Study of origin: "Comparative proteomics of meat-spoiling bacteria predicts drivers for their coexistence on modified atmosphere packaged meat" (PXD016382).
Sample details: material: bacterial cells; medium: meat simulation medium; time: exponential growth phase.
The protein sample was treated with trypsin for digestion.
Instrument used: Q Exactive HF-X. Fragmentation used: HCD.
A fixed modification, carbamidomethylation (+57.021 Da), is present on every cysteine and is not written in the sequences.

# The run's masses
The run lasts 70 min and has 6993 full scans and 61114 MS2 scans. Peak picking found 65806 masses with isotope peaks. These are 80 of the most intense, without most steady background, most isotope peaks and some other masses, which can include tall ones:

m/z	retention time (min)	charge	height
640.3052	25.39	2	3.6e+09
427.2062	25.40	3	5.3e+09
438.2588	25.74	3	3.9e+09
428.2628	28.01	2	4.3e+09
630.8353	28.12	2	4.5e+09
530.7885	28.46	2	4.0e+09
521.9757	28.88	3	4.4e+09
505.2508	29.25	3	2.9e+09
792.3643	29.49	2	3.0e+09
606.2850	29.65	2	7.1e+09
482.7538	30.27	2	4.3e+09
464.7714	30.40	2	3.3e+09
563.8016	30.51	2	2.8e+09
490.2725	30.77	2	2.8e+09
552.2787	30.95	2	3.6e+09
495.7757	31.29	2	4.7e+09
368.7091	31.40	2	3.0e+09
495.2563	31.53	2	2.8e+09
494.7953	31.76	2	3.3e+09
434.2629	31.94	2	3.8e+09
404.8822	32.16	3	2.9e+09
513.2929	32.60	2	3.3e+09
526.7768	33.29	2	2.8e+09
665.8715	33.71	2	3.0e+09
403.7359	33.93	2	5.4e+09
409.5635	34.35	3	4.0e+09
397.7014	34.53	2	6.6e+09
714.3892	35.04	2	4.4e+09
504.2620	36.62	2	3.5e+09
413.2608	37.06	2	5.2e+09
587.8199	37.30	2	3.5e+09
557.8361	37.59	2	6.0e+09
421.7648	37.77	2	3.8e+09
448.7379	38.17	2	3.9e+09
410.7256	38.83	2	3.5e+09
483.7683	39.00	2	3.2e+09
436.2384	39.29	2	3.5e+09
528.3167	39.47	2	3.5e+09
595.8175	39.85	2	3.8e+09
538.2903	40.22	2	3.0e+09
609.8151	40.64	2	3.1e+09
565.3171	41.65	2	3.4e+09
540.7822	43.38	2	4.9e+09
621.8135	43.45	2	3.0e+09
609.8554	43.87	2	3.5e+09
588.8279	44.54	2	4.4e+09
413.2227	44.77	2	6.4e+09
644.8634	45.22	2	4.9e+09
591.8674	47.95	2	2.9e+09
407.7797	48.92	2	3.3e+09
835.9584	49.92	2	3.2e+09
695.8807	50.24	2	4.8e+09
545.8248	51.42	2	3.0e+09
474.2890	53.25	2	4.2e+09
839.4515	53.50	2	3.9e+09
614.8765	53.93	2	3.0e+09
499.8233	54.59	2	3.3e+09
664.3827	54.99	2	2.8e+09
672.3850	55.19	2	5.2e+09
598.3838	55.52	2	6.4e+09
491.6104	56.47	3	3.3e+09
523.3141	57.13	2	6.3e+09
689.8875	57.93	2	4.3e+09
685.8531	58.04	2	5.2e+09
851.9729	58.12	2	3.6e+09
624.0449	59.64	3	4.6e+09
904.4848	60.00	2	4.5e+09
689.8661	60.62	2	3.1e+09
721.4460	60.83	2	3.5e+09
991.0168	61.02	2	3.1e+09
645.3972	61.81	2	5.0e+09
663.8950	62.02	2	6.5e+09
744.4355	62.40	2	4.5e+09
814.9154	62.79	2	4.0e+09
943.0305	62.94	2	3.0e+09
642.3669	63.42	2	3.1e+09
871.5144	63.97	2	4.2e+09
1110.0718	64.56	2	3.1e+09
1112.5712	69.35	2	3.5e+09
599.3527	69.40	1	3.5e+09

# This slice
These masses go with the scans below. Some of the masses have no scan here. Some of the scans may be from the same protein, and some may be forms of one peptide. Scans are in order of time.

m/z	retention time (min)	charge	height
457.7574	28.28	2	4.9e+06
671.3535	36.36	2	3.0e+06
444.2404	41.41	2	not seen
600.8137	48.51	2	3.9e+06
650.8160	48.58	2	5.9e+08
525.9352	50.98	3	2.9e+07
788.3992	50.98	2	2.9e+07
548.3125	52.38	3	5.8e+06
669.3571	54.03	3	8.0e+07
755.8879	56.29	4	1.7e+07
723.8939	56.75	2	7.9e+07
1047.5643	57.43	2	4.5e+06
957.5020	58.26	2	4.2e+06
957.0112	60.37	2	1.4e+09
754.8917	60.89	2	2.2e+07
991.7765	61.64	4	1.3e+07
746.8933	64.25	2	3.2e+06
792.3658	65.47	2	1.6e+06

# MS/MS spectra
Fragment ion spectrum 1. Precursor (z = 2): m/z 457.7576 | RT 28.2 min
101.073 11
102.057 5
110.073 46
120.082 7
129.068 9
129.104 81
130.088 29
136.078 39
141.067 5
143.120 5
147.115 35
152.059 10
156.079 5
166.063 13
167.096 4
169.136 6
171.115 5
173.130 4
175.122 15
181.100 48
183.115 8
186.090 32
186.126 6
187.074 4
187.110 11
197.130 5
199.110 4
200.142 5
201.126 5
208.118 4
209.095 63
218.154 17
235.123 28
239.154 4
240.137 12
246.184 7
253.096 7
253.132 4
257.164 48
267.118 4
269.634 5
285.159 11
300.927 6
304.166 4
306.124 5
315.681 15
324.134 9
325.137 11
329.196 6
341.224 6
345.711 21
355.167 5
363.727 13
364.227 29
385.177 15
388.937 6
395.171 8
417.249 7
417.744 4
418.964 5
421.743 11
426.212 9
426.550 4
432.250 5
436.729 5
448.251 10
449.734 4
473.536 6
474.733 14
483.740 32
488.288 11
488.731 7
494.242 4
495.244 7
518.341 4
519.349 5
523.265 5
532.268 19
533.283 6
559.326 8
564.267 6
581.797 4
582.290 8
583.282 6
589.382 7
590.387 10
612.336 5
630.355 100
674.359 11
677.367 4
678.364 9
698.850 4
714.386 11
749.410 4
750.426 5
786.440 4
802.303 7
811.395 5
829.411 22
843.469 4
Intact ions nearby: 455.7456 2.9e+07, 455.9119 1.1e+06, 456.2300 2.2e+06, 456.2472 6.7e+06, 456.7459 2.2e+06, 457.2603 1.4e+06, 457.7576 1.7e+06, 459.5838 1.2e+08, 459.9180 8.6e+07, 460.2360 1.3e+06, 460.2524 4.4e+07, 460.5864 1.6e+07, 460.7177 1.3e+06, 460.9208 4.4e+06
Fragment ions:
m/z 147.115: y1 +K
m/z 246.184: y2 +V
m/z 432.250: y4 +GE
m/z 630.355: y6 +PT
m/z 315.681: y6++
m/z 786.440: y8 +GV
m/z 843.469: y9 +G
m/z 129.068: b2 +AG
m/z 186.090: b3 +G
m/z 285.159: b4 +V
m/z 129.104: y1-H2O
m/z 130.088: y1-NH3
m/z 612.336: y6-H2O
m/z 101.073: a2
m/z 257.164: a4
m/z 385.177: internal PTGE
m/z 102.057: imm. E
Proposed sequence: AGGVPTGEVK (0.99)
From: Superoxide dismutase (CKN69_12315, A0A2R8A1D1)

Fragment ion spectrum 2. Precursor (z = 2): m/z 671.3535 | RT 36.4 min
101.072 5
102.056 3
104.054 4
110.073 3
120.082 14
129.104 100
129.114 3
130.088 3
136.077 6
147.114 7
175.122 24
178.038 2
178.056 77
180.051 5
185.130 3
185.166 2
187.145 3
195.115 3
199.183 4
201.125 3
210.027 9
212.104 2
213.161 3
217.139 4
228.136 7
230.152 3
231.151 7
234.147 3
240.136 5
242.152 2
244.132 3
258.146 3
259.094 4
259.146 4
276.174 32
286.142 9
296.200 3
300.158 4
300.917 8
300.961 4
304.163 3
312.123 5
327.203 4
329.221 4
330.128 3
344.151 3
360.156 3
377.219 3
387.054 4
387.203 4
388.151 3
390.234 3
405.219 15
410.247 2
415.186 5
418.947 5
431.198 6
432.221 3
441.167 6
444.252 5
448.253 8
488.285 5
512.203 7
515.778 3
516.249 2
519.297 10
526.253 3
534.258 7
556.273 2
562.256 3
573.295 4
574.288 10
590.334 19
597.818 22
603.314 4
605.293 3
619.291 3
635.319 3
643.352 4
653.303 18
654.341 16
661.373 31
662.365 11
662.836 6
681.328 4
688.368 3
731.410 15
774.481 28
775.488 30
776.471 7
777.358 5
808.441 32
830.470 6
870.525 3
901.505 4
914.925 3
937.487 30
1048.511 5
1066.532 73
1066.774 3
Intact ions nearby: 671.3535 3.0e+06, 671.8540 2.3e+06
Fragment ions:
m/z 175.122: y1 +R
m/z 377.219: y3 +TT
m/z 448.253: y4 +A
m/z 519.297: y5 +A
m/z 590.334: y6 +A
m/z 661.373: y7 +A
m/z 808.441: y8 +F
m/z 937.487: y9 +E
m/z 597.818: y11++ +KE
m/z 276.174: b2 +FK
m/z 405.219: b3 +E
m/z 534.258: b4 +E
m/z 681.328: b5 +F
m/z 1066.532: b10
m/z 259.146: b2-NH3
m/z 387.203: b3-H2O
m/z 516.249: b4-H2O
m/z 1048.511: b10-H2O
m/z 662.836: precursor-NH3++
m/z 244.132: internal AAT
m/z 102.056: imm. E
m/z 120.082: imm. F
m/z 129.114: imm. R
Proposed sequence: FKEEFAAAATTR (0.99)
From: Superoxide dismutase (CKN69_12315, A0A2R8A1D1)

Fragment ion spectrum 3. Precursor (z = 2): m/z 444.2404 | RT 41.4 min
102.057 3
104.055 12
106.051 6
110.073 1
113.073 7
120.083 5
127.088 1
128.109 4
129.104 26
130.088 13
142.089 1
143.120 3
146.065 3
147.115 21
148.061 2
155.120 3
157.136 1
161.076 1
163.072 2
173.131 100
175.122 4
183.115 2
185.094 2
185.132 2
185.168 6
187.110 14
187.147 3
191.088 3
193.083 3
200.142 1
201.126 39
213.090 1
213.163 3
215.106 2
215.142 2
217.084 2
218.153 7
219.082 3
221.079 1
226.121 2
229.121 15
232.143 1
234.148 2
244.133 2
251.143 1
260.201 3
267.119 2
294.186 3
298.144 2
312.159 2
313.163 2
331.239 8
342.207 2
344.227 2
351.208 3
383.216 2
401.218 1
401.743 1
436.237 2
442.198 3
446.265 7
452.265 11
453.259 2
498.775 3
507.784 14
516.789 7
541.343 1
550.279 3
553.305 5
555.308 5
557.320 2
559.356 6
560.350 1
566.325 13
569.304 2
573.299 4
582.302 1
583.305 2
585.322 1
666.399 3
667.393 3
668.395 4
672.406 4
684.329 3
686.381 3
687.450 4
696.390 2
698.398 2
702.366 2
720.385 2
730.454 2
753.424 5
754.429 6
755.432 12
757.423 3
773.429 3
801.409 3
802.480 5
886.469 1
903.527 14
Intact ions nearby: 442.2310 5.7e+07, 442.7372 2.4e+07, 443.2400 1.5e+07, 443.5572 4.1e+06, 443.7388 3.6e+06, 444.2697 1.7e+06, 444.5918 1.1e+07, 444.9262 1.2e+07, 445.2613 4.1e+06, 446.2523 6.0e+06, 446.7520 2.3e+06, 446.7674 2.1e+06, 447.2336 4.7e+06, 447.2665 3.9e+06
Fragment ions: -
Proposed sequence: unidentified

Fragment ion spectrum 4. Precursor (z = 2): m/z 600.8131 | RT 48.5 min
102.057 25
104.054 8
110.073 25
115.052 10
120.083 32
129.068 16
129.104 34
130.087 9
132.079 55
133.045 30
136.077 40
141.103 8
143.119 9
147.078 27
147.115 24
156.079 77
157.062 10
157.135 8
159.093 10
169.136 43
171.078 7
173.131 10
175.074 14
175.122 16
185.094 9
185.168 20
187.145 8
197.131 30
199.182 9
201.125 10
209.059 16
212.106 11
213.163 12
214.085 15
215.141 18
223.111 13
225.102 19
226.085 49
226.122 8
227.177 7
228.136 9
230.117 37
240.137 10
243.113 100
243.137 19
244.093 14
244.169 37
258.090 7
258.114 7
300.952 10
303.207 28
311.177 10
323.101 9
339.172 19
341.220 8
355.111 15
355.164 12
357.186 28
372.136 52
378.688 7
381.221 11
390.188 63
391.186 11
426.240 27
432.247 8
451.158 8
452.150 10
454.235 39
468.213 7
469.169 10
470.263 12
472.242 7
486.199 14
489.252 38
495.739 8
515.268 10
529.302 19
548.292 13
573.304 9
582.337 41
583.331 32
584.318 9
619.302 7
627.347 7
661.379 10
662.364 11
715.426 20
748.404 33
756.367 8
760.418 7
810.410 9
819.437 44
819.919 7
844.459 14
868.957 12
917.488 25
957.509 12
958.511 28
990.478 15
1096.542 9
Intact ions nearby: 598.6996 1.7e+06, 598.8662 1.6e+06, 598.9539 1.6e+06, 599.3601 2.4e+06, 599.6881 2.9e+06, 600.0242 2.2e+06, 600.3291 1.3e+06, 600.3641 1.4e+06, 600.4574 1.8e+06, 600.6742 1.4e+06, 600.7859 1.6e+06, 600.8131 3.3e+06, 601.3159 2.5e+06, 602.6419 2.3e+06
Fragment ions:
m/z 156.079: y1 +H
m/z 390.188: y3 +FS
m/z 489.252: y4 +V
m/z 715.426: y6 +IL
m/z 844.459: y7 +E
m/z 243.113: b2 +NQ
m/z 486.199: b4 +NE
m/z 958.511: b8
m/z 225.102: b2-H2O
m/z 226.085: b2-NH3
m/z 469.169: b4-NH3
m/z 102.057: imm. E
m/z 110.073: imm. H
m/z 120.083: imm. F
Proposed sequence: NQNEILVFSH (0.99)
From: Lysine decarboxylase (CKN69_07390, A0A7Z8CZQ2)

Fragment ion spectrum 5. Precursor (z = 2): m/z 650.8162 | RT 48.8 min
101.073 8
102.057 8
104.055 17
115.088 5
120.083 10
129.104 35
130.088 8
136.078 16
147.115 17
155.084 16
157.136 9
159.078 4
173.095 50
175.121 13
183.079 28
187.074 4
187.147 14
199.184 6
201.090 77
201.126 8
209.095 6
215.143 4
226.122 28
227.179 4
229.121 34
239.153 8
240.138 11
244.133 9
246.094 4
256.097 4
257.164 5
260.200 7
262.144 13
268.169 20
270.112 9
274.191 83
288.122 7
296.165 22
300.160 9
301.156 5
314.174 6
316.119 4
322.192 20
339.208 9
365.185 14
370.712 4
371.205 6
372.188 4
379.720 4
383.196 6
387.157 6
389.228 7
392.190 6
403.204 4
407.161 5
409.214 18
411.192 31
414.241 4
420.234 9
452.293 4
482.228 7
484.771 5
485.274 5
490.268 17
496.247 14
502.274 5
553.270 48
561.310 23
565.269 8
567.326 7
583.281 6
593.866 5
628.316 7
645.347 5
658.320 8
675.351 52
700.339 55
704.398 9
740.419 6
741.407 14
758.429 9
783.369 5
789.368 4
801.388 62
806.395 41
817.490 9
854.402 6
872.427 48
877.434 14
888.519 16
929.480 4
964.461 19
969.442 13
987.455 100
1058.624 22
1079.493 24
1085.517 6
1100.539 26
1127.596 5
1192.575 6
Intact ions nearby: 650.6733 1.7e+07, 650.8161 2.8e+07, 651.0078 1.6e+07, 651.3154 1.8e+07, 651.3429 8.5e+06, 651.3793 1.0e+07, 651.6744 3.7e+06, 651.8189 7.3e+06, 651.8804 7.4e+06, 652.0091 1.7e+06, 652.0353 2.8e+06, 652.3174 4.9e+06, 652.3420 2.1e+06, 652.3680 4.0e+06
Fragment ions:
m/z 147.115: y1 +K
m/z 262.144: y2 +D
m/z 409.214: y3 +F
m/z 496.247: y4 +S
m/z 553.270: y5 +G
m/z 700.339: y6 +F
m/z 801.388: y7 +T
m/z 872.427: y8 +A
m/z 987.455: y9 +D
m/z 1100.539: y10 +I
m/z 201.090: b2 +EA
m/z 314.174: b3 +I
m/z 129.104: y1-H2O
m/z 130.088: y1-NH3
m/z 244.133: y2-H2O
m/z 392.190: y7-H2O++
m/z 969.442: y9-H2O
m/z 183.079: b2-H2O
m/z 296.165: b3-H2O
m/z 411.192: b4-H2O
m/z 482.228: b5-H2O
m/z 583.281: b6-H2O
m/z 102.057: a1
m/z 173.095: a2
m/z 159.078: internal DA-CO
m/z 187.074: internal DA
m/z 201.126: internal ID-CO
m/z 229.121: internal ID
m/z 270.112: internal DAT-H2O
m/z 288.122: internal DAT
m/z 300.160: internal AID
m/z 407.161: internal GSFD
m/z 120.083: imm. F
Proposed sequence: EAIDATFGSFDK (0.99)
From: Superoxide dismutase (CKN69_12315, A0A2R8A1D1)
Likely also present: QKYPQLLDSAMNATDVR (3+, m/z 650.67): y1 175.121, b2 257.164, y2 274.191, y4 490.268, y5 561.310, b5 645.347, y6 675.351, b6 758.429, y7 806.395, y8 877.434, y9 964.461, y10 1079.493, y11 1192.575

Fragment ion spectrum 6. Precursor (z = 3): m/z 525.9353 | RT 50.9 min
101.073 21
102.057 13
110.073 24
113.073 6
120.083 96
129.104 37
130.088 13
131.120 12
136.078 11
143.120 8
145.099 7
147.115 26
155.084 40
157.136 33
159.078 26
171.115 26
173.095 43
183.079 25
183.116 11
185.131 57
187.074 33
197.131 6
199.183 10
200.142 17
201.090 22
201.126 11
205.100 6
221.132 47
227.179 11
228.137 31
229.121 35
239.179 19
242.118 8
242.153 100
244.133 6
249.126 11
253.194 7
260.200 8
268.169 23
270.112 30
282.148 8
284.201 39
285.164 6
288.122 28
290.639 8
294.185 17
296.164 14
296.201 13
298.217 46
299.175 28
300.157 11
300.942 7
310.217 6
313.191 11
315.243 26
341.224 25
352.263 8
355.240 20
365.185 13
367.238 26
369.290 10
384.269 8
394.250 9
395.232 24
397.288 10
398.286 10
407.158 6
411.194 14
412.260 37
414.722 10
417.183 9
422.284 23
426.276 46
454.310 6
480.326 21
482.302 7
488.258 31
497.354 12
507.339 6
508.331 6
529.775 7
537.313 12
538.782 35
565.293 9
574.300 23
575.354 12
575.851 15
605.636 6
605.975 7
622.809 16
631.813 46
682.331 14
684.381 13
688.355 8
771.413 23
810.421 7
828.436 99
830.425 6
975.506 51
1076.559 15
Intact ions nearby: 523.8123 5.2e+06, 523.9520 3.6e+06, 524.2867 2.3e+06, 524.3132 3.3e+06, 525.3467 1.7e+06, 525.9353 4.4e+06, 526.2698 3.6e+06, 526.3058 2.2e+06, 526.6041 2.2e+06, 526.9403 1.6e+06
Compared with scan 5, this peptide measures about 275.17 Da heavier. The peaks in common include scan 5's b2 and y1. Shifted by that mass: that scan's y2 to 537.313 (y4 here), y3 to 684.381 (y5 here), y4 to 771.413 (y6 here), y5 to 828.436 (y7 here), y6 to 975.506 (y8 here).
Fragment ions:
m/z 147.115: y1 +K
m/z 294.185: y2 +F
m/z 422.284: y3 +K
m/z 537.313: y4 +D
m/z 684.381: y5 +F
m/z 771.413: y6 +S
m/z 828.436: y7 +G
m/z 414.722: y7++
m/z 975.506: y8 +F
m/z 488.258: y8++
m/z 1076.559: y9 +T
m/z 538.782: y9++
m/z 574.300: y10++ +A
m/z 631.813: y11++ +D
m/z 688.355: y12++ +I
m/z 201.090: b2 +EA
m/z 129.104: y1-H2O
m/z 130.088: y1-NH3
m/z 810.421: y7-H2O
m/z 529.775: y9-H2O++
m/z 565.293: y10-H2O++
m/z 622.809: y11-H2O++
m/z 183.079: b2-H2O
m/z 296.164: b3-H2O
m/z 411.194: b4-H2O
m/z 102.057: a1
m/z 173.095: a2
m/z 270.112: internal DAT-H2O
m/z 288.122: internal DAT
m/z 120.083: imm. F
Proposed sequence: EAIDATFGSFDKFK (0.99)
From: Superoxide dismutase (CKN69_12315, A0A2R8A1D1)

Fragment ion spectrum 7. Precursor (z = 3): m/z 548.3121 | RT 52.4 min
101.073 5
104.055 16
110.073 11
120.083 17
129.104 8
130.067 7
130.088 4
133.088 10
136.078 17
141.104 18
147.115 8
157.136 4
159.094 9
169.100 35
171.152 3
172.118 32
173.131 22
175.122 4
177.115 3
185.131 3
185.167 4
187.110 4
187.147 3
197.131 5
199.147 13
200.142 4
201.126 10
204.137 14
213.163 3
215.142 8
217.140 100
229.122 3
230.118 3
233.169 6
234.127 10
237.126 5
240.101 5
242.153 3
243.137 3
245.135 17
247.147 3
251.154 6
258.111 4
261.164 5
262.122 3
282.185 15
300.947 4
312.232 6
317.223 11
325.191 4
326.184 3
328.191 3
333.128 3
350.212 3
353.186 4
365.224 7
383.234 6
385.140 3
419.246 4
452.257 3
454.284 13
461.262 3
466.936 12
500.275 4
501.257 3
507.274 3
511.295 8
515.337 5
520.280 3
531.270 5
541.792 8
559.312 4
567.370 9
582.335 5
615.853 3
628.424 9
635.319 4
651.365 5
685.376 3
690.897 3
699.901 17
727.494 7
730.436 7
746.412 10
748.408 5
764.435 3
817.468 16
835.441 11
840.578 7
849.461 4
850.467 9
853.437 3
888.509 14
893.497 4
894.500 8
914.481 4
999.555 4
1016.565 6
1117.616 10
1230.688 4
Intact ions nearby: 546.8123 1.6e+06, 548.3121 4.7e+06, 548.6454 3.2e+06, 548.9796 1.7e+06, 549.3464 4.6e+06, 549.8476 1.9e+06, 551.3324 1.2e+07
Fragment ions:
m/z 147.115: y1 +K
m/z 204.137: y2 +G
m/z 317.223: y3 +I
m/z 454.284: y4 +H
m/z 567.370: y5 +L
m/z 730.436: y6 +Y
m/z 817.468: y7 +S
m/z 888.509: y8 +A
m/z 1016.565: y9 +Q
m/z 1117.616: y10 +T
m/z 559.312: y10++
m/z 615.853: y11++ +L
m/z 699.901: y13++ +PA
m/z 466.936: y13+++
m/z 245.135: b2 +ML
m/z 129.104: y1-H2O
m/z 130.088: y1-NH3
m/z 187.110: y2-NH3
m/z 500.275: y9-NH3++
m/z 690.897: y13-H2O++
m/z 217.140: a2
m/z 282.185: internal LPA
m/z 383.234: internal PALT
m/z 501.257: internal SYLH
m/z 511.295: internal PALTQ
m/z 582.335: internal PALTQA
m/z 101.073: imm. Q
m/z 104.055: imm. M
m/z 110.073: imm. H
m/z 136.078: imm. Y
Proposed sequence: MLPALTQASYLHIGK (0.99)
From: Lysine decarboxylase (CKN69_07390, A0A7Z8CZQ2)
Likely also present: NFSLTDFPR (2+, m/z 548.78): y1 175.122, b2 262.122, y3 419.246, y5 635.319, y6 748.408, y7 835.441

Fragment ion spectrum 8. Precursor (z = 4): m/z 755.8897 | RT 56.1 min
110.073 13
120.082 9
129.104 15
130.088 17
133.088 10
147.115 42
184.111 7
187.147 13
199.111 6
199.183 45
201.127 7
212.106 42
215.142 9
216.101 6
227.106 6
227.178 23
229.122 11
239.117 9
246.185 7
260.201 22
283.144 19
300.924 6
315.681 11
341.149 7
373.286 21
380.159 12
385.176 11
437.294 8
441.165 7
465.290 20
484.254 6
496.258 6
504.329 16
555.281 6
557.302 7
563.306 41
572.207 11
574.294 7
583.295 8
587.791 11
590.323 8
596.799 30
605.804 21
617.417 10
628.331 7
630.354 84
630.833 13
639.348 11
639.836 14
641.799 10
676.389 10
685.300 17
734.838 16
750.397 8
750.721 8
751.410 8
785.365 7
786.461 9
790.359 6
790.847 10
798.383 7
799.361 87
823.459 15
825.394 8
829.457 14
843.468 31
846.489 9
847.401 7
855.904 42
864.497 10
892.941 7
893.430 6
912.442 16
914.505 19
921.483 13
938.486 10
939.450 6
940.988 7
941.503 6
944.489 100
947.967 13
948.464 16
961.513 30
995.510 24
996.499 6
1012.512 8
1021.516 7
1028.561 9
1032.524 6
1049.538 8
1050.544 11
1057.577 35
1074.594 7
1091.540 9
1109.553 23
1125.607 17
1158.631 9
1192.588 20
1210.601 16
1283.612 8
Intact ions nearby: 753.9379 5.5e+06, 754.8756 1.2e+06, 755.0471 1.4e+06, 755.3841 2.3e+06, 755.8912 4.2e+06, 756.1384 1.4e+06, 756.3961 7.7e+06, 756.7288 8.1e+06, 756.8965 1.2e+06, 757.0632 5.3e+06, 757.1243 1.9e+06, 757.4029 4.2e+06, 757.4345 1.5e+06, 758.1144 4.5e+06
Fragment ions:
m/z 147.115: y1 +K
m/z 246.185: y2 +V
m/z 630.354: y6
m/z 315.681: y6++
m/z 843.468: y9 +GGV
m/z 914.505: y10 +A
m/z 1125.607: y12 +PN
m/z 563.306: y12++
m/z 641.799: b12++
m/z 734.838: b13++ +W
m/z 799.361: b14++ +E
m/z 855.904: b15++ +I
m/z 912.442: b16++ +L
m/z 947.967: b17++ +A
m/z 996.499: b18++ +P
m/z 129.104: y1-H2O
m/z 130.088: y1-NH3
m/z 790.359: b14-H2O++
m/z 790.847: b14-NH3++
m/z 939.450: b17-NH3++
m/z 283.144: internal APN
m/z 385.176: internal PTGE
m/z 496.258: internal PNAGGV
m/z 110.073: imm. H
m/z 120.082: imm. F
m/z 948.464: b17++ iso1
Proposed sequence: NNGGGHVNHTFFWEILAPNAGGVPTGEVK as its M+1 isotope (0.90)
From: Superoxide dismutase (CKN69_12315, A0A2R8A1D1)

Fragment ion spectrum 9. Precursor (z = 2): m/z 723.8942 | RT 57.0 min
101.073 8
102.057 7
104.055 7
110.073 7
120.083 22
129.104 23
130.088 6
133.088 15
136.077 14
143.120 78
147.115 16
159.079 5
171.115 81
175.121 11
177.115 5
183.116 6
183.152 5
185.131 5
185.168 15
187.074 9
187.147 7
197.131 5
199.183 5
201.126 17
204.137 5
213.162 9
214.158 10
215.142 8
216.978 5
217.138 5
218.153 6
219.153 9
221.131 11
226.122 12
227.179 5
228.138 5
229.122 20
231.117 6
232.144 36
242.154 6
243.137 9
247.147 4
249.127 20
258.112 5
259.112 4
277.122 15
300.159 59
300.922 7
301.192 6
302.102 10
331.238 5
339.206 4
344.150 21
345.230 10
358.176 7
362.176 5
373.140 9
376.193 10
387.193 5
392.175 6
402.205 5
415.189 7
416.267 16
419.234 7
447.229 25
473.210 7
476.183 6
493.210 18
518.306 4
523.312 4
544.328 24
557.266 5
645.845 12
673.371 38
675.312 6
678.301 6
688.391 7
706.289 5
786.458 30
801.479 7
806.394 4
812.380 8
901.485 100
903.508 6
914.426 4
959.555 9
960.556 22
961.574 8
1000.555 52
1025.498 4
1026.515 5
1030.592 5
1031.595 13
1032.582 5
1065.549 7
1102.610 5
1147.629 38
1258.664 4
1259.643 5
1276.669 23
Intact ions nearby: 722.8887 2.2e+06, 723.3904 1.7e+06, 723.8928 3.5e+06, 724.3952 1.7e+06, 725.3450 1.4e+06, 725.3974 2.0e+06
Fragment ions:
m/z 175.121: y1 +R
m/z 232.144: y2 +G
m/z 345.230: y3 +I
m/z 416.267: y4 +A
m/z 544.328: y5 +Q
m/z 673.371: y6 +E
m/z 786.458: y7 +L
m/z 901.485: y8 +D
m/z 1000.555: y9 +V
m/z 1147.629: y10 +F
m/z 1276.669: y11 +E
m/z 171.115: b2 +AV
m/z 300.159: b3 +E
m/z 447.229: b4 +F
m/z 1258.664: y11-H2O
m/z 1259.643: y11-NH3
m/z 143.120: a2
m/z 419.234: a4
m/z 185.131: internal AI
m/z 215.142: internal LE-CO
m/z 219.153: internal FV-CO
m/z 242.154: internal AIG
m/z 243.137: internal LE
m/z 247.147: internal FV
m/z 249.127: internal EF-CO
m/z 258.112: internal EQ
m/z 259.112: internal EF-H2O
m/z 277.122: internal EF
m/z 362.176: internal FVD
m/z 376.193: internal VEF
m/z 101.073: imm. Q
m/z 102.057: imm. E
m/z 120.083: imm. F
Proposed sequence: AVEFVDLEQAIGR (0.99)
From: Lysine decarboxylase (CKN69_07390, A0A7Z8CZQ2)
Likely also present: LDDAAGTIDELLAK (2+, m/z 722.89): y1 147.115, y2 218.153, b2 229.122, y3 331.238, b3 344.150, b4 415.189, y7 801.479, y9 959.555, y10 1030.592

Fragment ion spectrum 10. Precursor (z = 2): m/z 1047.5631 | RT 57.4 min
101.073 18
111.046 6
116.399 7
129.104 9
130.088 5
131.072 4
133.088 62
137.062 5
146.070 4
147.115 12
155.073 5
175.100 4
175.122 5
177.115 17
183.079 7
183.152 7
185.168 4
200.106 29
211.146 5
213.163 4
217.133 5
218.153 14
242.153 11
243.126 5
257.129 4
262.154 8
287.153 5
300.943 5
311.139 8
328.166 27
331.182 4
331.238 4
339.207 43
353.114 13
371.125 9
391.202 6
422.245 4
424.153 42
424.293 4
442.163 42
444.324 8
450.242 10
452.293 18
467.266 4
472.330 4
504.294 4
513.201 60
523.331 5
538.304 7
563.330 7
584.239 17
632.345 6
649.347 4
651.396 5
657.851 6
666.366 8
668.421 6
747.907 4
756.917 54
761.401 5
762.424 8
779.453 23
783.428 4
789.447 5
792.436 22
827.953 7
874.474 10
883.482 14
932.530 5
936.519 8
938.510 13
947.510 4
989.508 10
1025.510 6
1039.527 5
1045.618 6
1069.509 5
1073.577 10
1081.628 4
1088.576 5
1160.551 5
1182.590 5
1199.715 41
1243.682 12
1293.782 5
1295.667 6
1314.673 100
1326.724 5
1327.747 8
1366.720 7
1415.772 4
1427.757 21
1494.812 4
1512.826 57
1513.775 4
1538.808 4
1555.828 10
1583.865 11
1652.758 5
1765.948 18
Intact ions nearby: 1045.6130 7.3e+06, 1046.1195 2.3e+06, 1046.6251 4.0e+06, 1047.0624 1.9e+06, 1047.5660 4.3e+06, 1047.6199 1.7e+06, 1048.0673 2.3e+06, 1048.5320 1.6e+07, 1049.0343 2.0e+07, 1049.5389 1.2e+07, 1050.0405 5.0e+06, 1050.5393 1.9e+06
Fragment ions:
m/z 175.122: y1 +R
m/z 262.154: y2 +S
m/z 391.202: y3 +E
m/z 632.345: y5 +QL
m/z 874.474: y7 +LE
m/z 989.508: y8 +D
m/z 1088.576: y9 +V
m/z 1314.673: y11 +PE
m/z 1427.757: y12 +L
m/z 1555.828: y13 +Q
m/z 1765.948: y15 +PI
m/z 883.482: y15++
m/z 947.510: y16++ +Q
m/z 200.106: b2 +AQ
m/z 328.166: b3 +Q
m/z 538.304: b5 +PI
m/z 666.366: b6 +Q
m/z 779.453: b7 +L
m/z 938.510: y16-H2O++
m/z 183.079: b2-NH3
m/z 311.139: b3-NH3
m/z 762.424: b7-NH3
m/z 339.207: internal QPI
m/z 452.293: internal PIQL
m/z 467.266: internal QQPI
m/z 101.073: imm. Q
Proposed sequence: AQQPIQLPEVDLEQLESR as its M+1 isotope (0.99)
From: Lysine decarboxylase (CKN69_07390, A0A7Z8CZQ2)

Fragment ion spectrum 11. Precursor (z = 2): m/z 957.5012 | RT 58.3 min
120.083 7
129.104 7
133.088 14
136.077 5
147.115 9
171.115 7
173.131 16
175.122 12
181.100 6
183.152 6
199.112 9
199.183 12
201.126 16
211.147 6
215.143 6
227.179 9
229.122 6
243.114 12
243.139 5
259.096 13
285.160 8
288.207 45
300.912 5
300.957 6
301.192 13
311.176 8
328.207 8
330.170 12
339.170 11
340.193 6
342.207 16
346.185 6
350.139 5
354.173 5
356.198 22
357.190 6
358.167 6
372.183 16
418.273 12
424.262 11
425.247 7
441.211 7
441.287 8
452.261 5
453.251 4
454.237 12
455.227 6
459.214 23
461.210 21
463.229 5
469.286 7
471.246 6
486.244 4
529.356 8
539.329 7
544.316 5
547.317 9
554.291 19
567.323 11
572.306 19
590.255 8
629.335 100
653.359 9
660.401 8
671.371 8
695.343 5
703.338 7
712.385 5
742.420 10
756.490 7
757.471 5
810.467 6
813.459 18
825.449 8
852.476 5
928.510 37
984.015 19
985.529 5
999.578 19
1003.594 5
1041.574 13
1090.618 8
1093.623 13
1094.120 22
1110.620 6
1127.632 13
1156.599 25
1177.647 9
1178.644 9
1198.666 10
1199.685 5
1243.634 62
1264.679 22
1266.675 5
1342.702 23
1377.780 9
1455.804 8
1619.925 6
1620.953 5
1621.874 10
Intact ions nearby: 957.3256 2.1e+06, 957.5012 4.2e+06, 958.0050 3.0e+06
Fragment ions:
m/z 175.122: y1 +R
m/z 288.207: y2 +I
m/z 629.335: y5 +PED
m/z 742.420: y6 +I
m/z 813.459: y7 +A
m/z 1041.574: y9 +LD
m/z 1156.599: y10 +N(+0.98)
m/z 1243.634: y11 +S
m/z 1342.702: y12 +V
m/z 201.126: b2 +TV
m/z 330.170: b3 +E
m/z 459.214: b4 +E
m/z 572.306: b5 +L
m/z 671.371: b6 +V
m/z 554.291: b5-H2O
m/z 653.359: b6-H2O
m/z 173.131: a2
m/z 340.193: internal IPE
m/z 342.207: internal ELV
m/z 354.173: internal EEL-H2O
m/z 358.167: internal VEE
m/z 372.183: internal EEL
Proposed sequence: TVEELVSN(+0.98)LDAIPEDIR (0.99)
From: Superoxide dismutase (CKN69_12315, A0A2R8A1D1)

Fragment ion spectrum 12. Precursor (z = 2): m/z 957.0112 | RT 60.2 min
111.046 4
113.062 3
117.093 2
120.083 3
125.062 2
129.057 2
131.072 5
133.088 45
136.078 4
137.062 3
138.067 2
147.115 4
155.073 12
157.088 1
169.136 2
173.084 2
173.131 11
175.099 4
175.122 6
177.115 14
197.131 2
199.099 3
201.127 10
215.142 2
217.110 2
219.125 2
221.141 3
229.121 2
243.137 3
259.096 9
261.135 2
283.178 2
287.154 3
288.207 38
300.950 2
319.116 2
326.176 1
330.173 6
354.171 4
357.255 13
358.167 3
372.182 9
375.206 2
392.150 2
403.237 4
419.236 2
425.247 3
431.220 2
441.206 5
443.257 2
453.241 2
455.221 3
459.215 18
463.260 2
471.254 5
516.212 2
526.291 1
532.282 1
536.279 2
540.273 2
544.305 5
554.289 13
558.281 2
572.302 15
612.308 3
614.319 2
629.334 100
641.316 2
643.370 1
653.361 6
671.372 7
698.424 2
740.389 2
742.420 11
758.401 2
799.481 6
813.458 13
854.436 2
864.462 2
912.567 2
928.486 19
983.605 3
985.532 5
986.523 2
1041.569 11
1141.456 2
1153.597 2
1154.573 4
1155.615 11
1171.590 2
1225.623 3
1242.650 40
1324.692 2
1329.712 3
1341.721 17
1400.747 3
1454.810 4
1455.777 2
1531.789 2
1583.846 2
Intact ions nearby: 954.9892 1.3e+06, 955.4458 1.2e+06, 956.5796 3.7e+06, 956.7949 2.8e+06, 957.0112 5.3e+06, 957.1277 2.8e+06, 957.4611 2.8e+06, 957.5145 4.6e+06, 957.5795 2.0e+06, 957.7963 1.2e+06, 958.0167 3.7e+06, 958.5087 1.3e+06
Compared with scan 11, this peptide measures about 0.98 Da lighter. Shared peaks include scan 11's b5, b6, y1, y2, y5, y6, y7 and y9. Moved by the same mass: that scan's y10 to 1155.615, y11 to 1242.650, y12 to 1341.721.
Fragment ions:
m/z 175.122: y1 +R
m/z 288.207: y2 +I
m/z 403.237: y3 +D
m/z 532.282: y4 +E
m/z 629.334: y5 +P
m/z 742.420: y6 +I
m/z 813.458: y7 +A
m/z 928.486: y8 +D
m/z 1041.569: y9 +L
m/z 1155.615: y10 +N
m/z 1242.650: y11 +S
m/z 1341.721: y12 +V
m/z 1454.810: y13 +L
m/z 1583.846: y14 +E
m/z 201.127: b2 +TV
m/z 330.173: b3 +E
m/z 459.215: b4 +E
m/z 572.302: b5 +L
m/z 671.372: b6 +V
m/z 758.401: b7 +S
m/z 985.532: b9 +NL
m/z 1171.590: b11 +DA
m/z 612.308: y5-NH3
m/z 1225.623: y11-NH3
m/z 1324.692: y12-NH3
m/z 441.206: b4-H2O
m/z 554.289: b5-H2O
m/z 653.361: b6-H2O
m/z 740.389: b7-H2O
m/z 854.436: b8-H2O
m/z 1153.597: b11-H2O
m/z 1154.573: b11-NH3
m/z 173.131: a2
m/z 431.220: a4
m/z 544.305: a5
m/z 215.142: internal EL-CO
m/z 229.121: internal VE
m/z 243.137: internal EL
m/z 259.096: internal EE
m/z 354.171: internal EEL-H2O
m/z 358.167: internal VEE
m/z 372.182: internal EEL
m/z 455.221: internal IPED
m/z 471.254: internal VEEL
Proposed sequence: TVEELVSNLDAIPEDIR (0.95)
From: Superoxide dismutase (CKN69_12315, A0A2R8A1D1)

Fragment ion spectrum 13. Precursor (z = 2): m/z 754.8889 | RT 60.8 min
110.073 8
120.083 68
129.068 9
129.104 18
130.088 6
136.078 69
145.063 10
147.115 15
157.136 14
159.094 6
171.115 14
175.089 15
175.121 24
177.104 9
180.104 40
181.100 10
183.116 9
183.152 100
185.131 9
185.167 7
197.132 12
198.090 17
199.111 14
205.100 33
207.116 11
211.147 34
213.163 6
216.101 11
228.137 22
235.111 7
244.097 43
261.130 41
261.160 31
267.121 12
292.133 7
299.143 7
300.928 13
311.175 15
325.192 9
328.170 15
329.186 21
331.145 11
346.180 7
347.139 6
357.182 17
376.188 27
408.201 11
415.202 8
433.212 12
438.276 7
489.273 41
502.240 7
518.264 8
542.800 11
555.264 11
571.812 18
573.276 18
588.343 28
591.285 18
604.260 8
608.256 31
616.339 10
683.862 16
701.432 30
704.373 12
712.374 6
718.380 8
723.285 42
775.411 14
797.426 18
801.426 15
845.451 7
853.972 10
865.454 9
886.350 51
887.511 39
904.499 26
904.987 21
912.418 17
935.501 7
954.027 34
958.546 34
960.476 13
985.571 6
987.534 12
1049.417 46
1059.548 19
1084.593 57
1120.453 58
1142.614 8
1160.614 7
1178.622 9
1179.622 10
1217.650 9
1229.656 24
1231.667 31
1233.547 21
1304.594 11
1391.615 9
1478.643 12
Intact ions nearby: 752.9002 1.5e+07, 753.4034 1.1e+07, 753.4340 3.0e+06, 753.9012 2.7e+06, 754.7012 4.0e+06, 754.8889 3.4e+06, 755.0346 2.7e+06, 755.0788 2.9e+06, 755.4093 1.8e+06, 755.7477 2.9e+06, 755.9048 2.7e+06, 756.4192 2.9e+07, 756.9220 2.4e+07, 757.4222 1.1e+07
Fragment ions:
m/z 147.115: y1 +K
m/z 261.160: y3 +GG
m/z 376.188: y4 +D
m/z 489.273: y5 +L
m/z 588.343: y6 +V
m/z 701.432: y7 +L
m/z 887.511: y8 +W
m/z 958.546: y9 +A
m/z 1217.650: y11 +GW(+15.99)
m/z 205.100: b2 +FG
m/z 292.133: b3 +S
m/z 129.104: y1-H2O
m/z 130.088: y1-NH3
m/z 1142.614: y10-H2O
m/z 571.812: y10-H2O++
m/z 331.145: b4-H2O
m/z 604.260: b6-H2O
m/z 177.104: a2
m/z 347.139: internal SGW(+15.99)
m/z 120.083: imm. F
m/z 159.094: imm. W
Proposed sequence: FGSGW(+15.99)AWLVLDGGK (0.75) or other (0.25)
From: Superoxide dismutase (CKN69_12315, A0A2R8A1D1), if the peptide is right

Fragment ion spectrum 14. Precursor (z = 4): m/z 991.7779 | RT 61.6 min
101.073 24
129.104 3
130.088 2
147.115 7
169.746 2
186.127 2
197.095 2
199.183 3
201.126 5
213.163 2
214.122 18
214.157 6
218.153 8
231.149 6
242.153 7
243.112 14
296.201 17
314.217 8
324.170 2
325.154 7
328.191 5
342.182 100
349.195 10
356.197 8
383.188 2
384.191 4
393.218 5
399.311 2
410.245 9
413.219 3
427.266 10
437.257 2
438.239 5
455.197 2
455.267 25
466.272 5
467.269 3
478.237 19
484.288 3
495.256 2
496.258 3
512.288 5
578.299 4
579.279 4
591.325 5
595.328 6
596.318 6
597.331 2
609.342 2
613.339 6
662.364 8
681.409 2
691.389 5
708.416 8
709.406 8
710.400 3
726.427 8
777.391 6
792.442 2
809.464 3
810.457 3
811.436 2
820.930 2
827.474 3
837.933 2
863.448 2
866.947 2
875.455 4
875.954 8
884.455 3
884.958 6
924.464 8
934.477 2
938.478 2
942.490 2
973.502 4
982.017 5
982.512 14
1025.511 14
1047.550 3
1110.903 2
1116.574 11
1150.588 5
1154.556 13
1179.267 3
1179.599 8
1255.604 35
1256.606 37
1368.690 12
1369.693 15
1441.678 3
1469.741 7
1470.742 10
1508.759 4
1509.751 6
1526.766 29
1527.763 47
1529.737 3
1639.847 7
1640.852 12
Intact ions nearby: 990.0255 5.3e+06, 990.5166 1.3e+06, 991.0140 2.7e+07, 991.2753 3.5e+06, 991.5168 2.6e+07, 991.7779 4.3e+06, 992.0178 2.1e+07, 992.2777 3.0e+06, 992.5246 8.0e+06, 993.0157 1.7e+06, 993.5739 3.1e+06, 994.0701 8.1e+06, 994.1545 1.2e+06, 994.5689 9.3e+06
Fragment ions:
m/z 147.115: y1 +K
m/z 863.448: y6
m/z 934.477: y7 +A
m/z 942.490: y15++
m/z 1047.550: y17++ +PI
m/z 1116.574: y29+++
m/z 1179.267: y31+++ +ST
m/z 201.126: b2 +LS
m/z 1639.847: b16
m/z 129.104: y1-H2O
m/z 130.088: y1-NH3
m/z 342.182: y5-NH3++
m/z 296.201: b3-H2O
m/z 875.954: b17-NH3++
m/z 101.073: imm. Q
m/z 1179.599: y31+++ iso1
m/z 1640.852: b16 iso1
Proposed sequence: LSIISTPNQDSPLSEGKTPILGLDVWEHAYYLNYK as its M+2 isotope (0.55) or LSIISTPN(+0.98)QDSPLSEGKTPILGLDVWEHAYYLNYK as its M+1 isotope (0.05) or other (0.40)
The 1 Da shift has two readings: isotope or deamidation.
From: Superoxide dismutase (CKN69_12315, A0A2R8A1D1), if the peptide is right

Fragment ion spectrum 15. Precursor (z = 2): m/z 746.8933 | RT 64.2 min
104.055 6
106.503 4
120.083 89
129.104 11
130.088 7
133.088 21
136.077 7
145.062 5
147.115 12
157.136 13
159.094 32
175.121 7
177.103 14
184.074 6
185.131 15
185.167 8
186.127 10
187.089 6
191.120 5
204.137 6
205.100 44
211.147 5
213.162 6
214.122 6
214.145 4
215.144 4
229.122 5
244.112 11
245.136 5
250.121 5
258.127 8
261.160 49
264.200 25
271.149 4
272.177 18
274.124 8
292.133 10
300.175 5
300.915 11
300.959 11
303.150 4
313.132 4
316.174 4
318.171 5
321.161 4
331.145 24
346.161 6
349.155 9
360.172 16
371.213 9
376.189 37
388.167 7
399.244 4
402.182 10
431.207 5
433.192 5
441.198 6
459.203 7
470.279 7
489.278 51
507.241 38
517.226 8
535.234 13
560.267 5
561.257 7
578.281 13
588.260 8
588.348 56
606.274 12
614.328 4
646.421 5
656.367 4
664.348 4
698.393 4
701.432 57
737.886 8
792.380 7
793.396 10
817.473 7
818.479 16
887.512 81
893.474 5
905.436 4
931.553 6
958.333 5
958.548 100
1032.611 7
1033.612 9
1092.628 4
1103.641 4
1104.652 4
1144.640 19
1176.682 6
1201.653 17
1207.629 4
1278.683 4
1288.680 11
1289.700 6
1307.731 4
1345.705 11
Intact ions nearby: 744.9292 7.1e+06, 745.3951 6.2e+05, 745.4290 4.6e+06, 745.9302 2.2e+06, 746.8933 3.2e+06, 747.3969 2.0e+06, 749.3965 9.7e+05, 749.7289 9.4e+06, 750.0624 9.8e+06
Fragment ions:
m/z 147.115: y1 +K
m/z 204.137: y2 +G
m/z 261.160: y3 +G
m/z 376.189: y4 +D
m/z 489.278: y5 +L
m/z 588.348: y6 +V
m/z 701.432: y7 +L
m/z 887.512: y8 +W
m/z 958.548: y9 +A
m/z 1144.640: y10 +W
m/z 1201.653: y11 +G
m/z 1288.680: y12 +S
m/z 1345.705: y13 +G
m/z 205.100: b2 +FG
m/z 292.133: b3 +S
m/z 349.155: b4 +G
m/z 535.234: b5 +W
m/z 606.274: b6 +A
m/z 905.436: b8 +WL
m/z 129.104: y1-H2O
m/z 130.088: y1-NH3
m/z 186.127: y2-H2O
m/z 664.348: y13-H2O++
m/z 187.089: b2-H2O
m/z 274.124: b3-H2O
m/z 331.145: b4-H2O
m/z 517.226: b5-H2O
m/z 588.260: b6-H2O
m/z 177.103: a2
m/z 321.161: a4
m/z 507.241: a5
m/z 578.281: a6
m/z 737.886: precursor-H2O++
m/z 145.062: internal GS
m/z 185.167: internal LV-CO
m/z 213.162: internal LV
m/z 229.122: internal LD
m/z 244.112: internal GW
m/z 258.127: internal WA
m/z 300.175: internal WL
m/z 371.213: internal AWL
m/z 388.167: internal GSGW
m/z 399.244: internal WLV
m/z 402.182: internal SGWA
m/z 470.279: internal AWLV
m/z 120.083: imm. F
m/z 159.094: imm. W
Proposed sequence: FGSGWAWLVLDGGK (0.99)
From: Superoxide dismutase (CKN69_12315, A0A2R8A1D1)

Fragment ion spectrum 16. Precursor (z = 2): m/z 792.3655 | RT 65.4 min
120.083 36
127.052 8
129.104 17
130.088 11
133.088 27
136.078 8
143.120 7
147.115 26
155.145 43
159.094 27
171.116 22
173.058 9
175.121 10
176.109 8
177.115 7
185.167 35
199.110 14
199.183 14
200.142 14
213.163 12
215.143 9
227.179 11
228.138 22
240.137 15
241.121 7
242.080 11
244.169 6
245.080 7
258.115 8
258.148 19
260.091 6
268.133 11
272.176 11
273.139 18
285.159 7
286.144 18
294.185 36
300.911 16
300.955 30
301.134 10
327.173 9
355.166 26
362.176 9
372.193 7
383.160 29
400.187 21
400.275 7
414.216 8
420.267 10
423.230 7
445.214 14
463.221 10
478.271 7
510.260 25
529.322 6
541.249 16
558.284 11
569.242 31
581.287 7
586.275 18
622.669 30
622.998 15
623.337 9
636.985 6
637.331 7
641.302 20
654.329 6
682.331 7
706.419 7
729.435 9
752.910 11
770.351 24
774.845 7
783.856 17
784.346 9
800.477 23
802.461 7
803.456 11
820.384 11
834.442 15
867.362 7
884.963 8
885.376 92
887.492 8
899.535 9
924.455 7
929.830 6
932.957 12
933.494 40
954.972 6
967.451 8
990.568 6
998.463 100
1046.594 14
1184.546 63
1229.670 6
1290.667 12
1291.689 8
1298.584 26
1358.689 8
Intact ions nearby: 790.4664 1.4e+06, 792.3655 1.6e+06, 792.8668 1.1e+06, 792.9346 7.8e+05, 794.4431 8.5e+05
Fragment ions:
m/z 147.115: y1 +K
m/z 294.185: y2 +F
m/z 423.230: y3 +E
m/z 510.260: y4 +S
m/z 641.302: y5 +M
m/z 770.351: y6 +E
m/z 885.376: y7 +D
m/z 998.463: y8 +L
m/z 1184.546: y9 +W
m/z 1298.584: y10 +N
m/z 173.058: b2 +N(+0.98)G
m/z 286.144: b3 +L
m/z 400.187: b4 +N
m/z 586.275: b5 +W
m/z 129.104: y1-H2O
m/z 130.088: y1-NH3
m/z 867.362: y7-H2O
m/z 268.133: b3-H2O
m/z 383.160: b4-NH3
m/z 569.242: b5-NH3
m/z 682.331: b6-NH3
m/z 258.148: a3
m/z 372.193: a4
m/z 783.856: precursor-NH3++
m/z 143.120: internal GL-CO
m/z 171.116: internal GL
m/z 200.142: internal LN-CO
m/z 228.138: internal LN
m/z 245.080: internal DE
m/z 273.139: internal NW-CO
m/z 285.159: internal GLN
m/z 301.134: internal NW
m/z 414.216: internal LNW
m/z 120.083: imm. F
m/z 159.094: imm. W
Proposed sequence: N(+0.98)GLNWLDEMSEFK (0.95)
From: Lysine decarboxylase (CKN69_07390, A0A7Z8CZQ2)

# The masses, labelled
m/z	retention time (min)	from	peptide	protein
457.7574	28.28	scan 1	AGGVPTGEVK	Superoxide dismutase (A0A2R8A1D1)
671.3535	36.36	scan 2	FKEEFAAAATTR	Superoxide dismutase (A0A2R8A1D1)
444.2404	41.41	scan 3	unknown	-
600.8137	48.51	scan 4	NQNEILVFSH	Lysine decarboxylase (A0A7Z8CZQ2)
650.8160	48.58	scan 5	EAIDATFGSFDK	Superoxide dismutase (A0A2R8A1D1)
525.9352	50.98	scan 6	EAIDATFGSFDKFK	Superoxide dismutase (A0A2R8A1D1)
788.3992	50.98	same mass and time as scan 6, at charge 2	EAIDATFGSFDKFK	Superoxide dismutase (A0A2R8A1D1)
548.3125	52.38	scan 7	MLPALTQASYLHIGK	Lysine decarboxylase (A0A7Z8CZQ2)
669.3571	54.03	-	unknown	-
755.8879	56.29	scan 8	NNGGGHVNHTFFWEILAPNAGGVPTGEVK as its M+1 isotope	Superoxide dismutase (A0A2R8A1D1)
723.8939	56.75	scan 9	AVEFVDLEQAIGR	Lysine decarboxylase (A0A7Z8CZQ2)
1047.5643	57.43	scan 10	AQQPIQLPEVDLEQLESR as its M+1 isotope	Lysine decarboxylase (A0A7Z8CZQ2)
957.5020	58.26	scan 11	TVEELVSN(+0.98)LDAIPEDIR	Superoxide dismutase (A0A2R8A1D1)
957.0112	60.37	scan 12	TVEELVSNLDAIPEDIR	Superoxide dismutase (A0A2R8A1D1)
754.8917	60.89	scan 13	FGSGW(+15.99)AWLVLDGGK (uncertain)	Superoxide dismutase (A0A2R8A1D1), if the peptide is right
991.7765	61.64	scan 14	LSIISTPNQDSPLSEGKTPILGLDVWEHAYYLNYK as its M+2 isotope (uncertain)	Superoxide dismutase (A0A2R8A1D1), if the peptide is right
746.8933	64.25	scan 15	FGSGWAWLVLDGGK	Superoxide dismutase (A0A2R8A1D1)
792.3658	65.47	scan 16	N(+0.98)GLNWLDEMSEFK	Lysine decarboxylase (A0A7Z8CZQ2)

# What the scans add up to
- Scans 1, 2, 5, 6, 8, 11, 12 and 15: 7 peptides of Superoxide dismutase (CKN69_12315, A0A2R8A1D1). These scans cover residues 53-69 and 74-140 of its 202 residues. Scans 13 and 14 may belong here too.
- Scans 4, 7, 9, 10 and 16: 5 peptides of Lysine decarboxylase (CKN69_07390, A0A7Z8CZQ2). These scans cover residues 35-47, 230-244, 359-376, 405-417 and 462-471 of its 471 residues.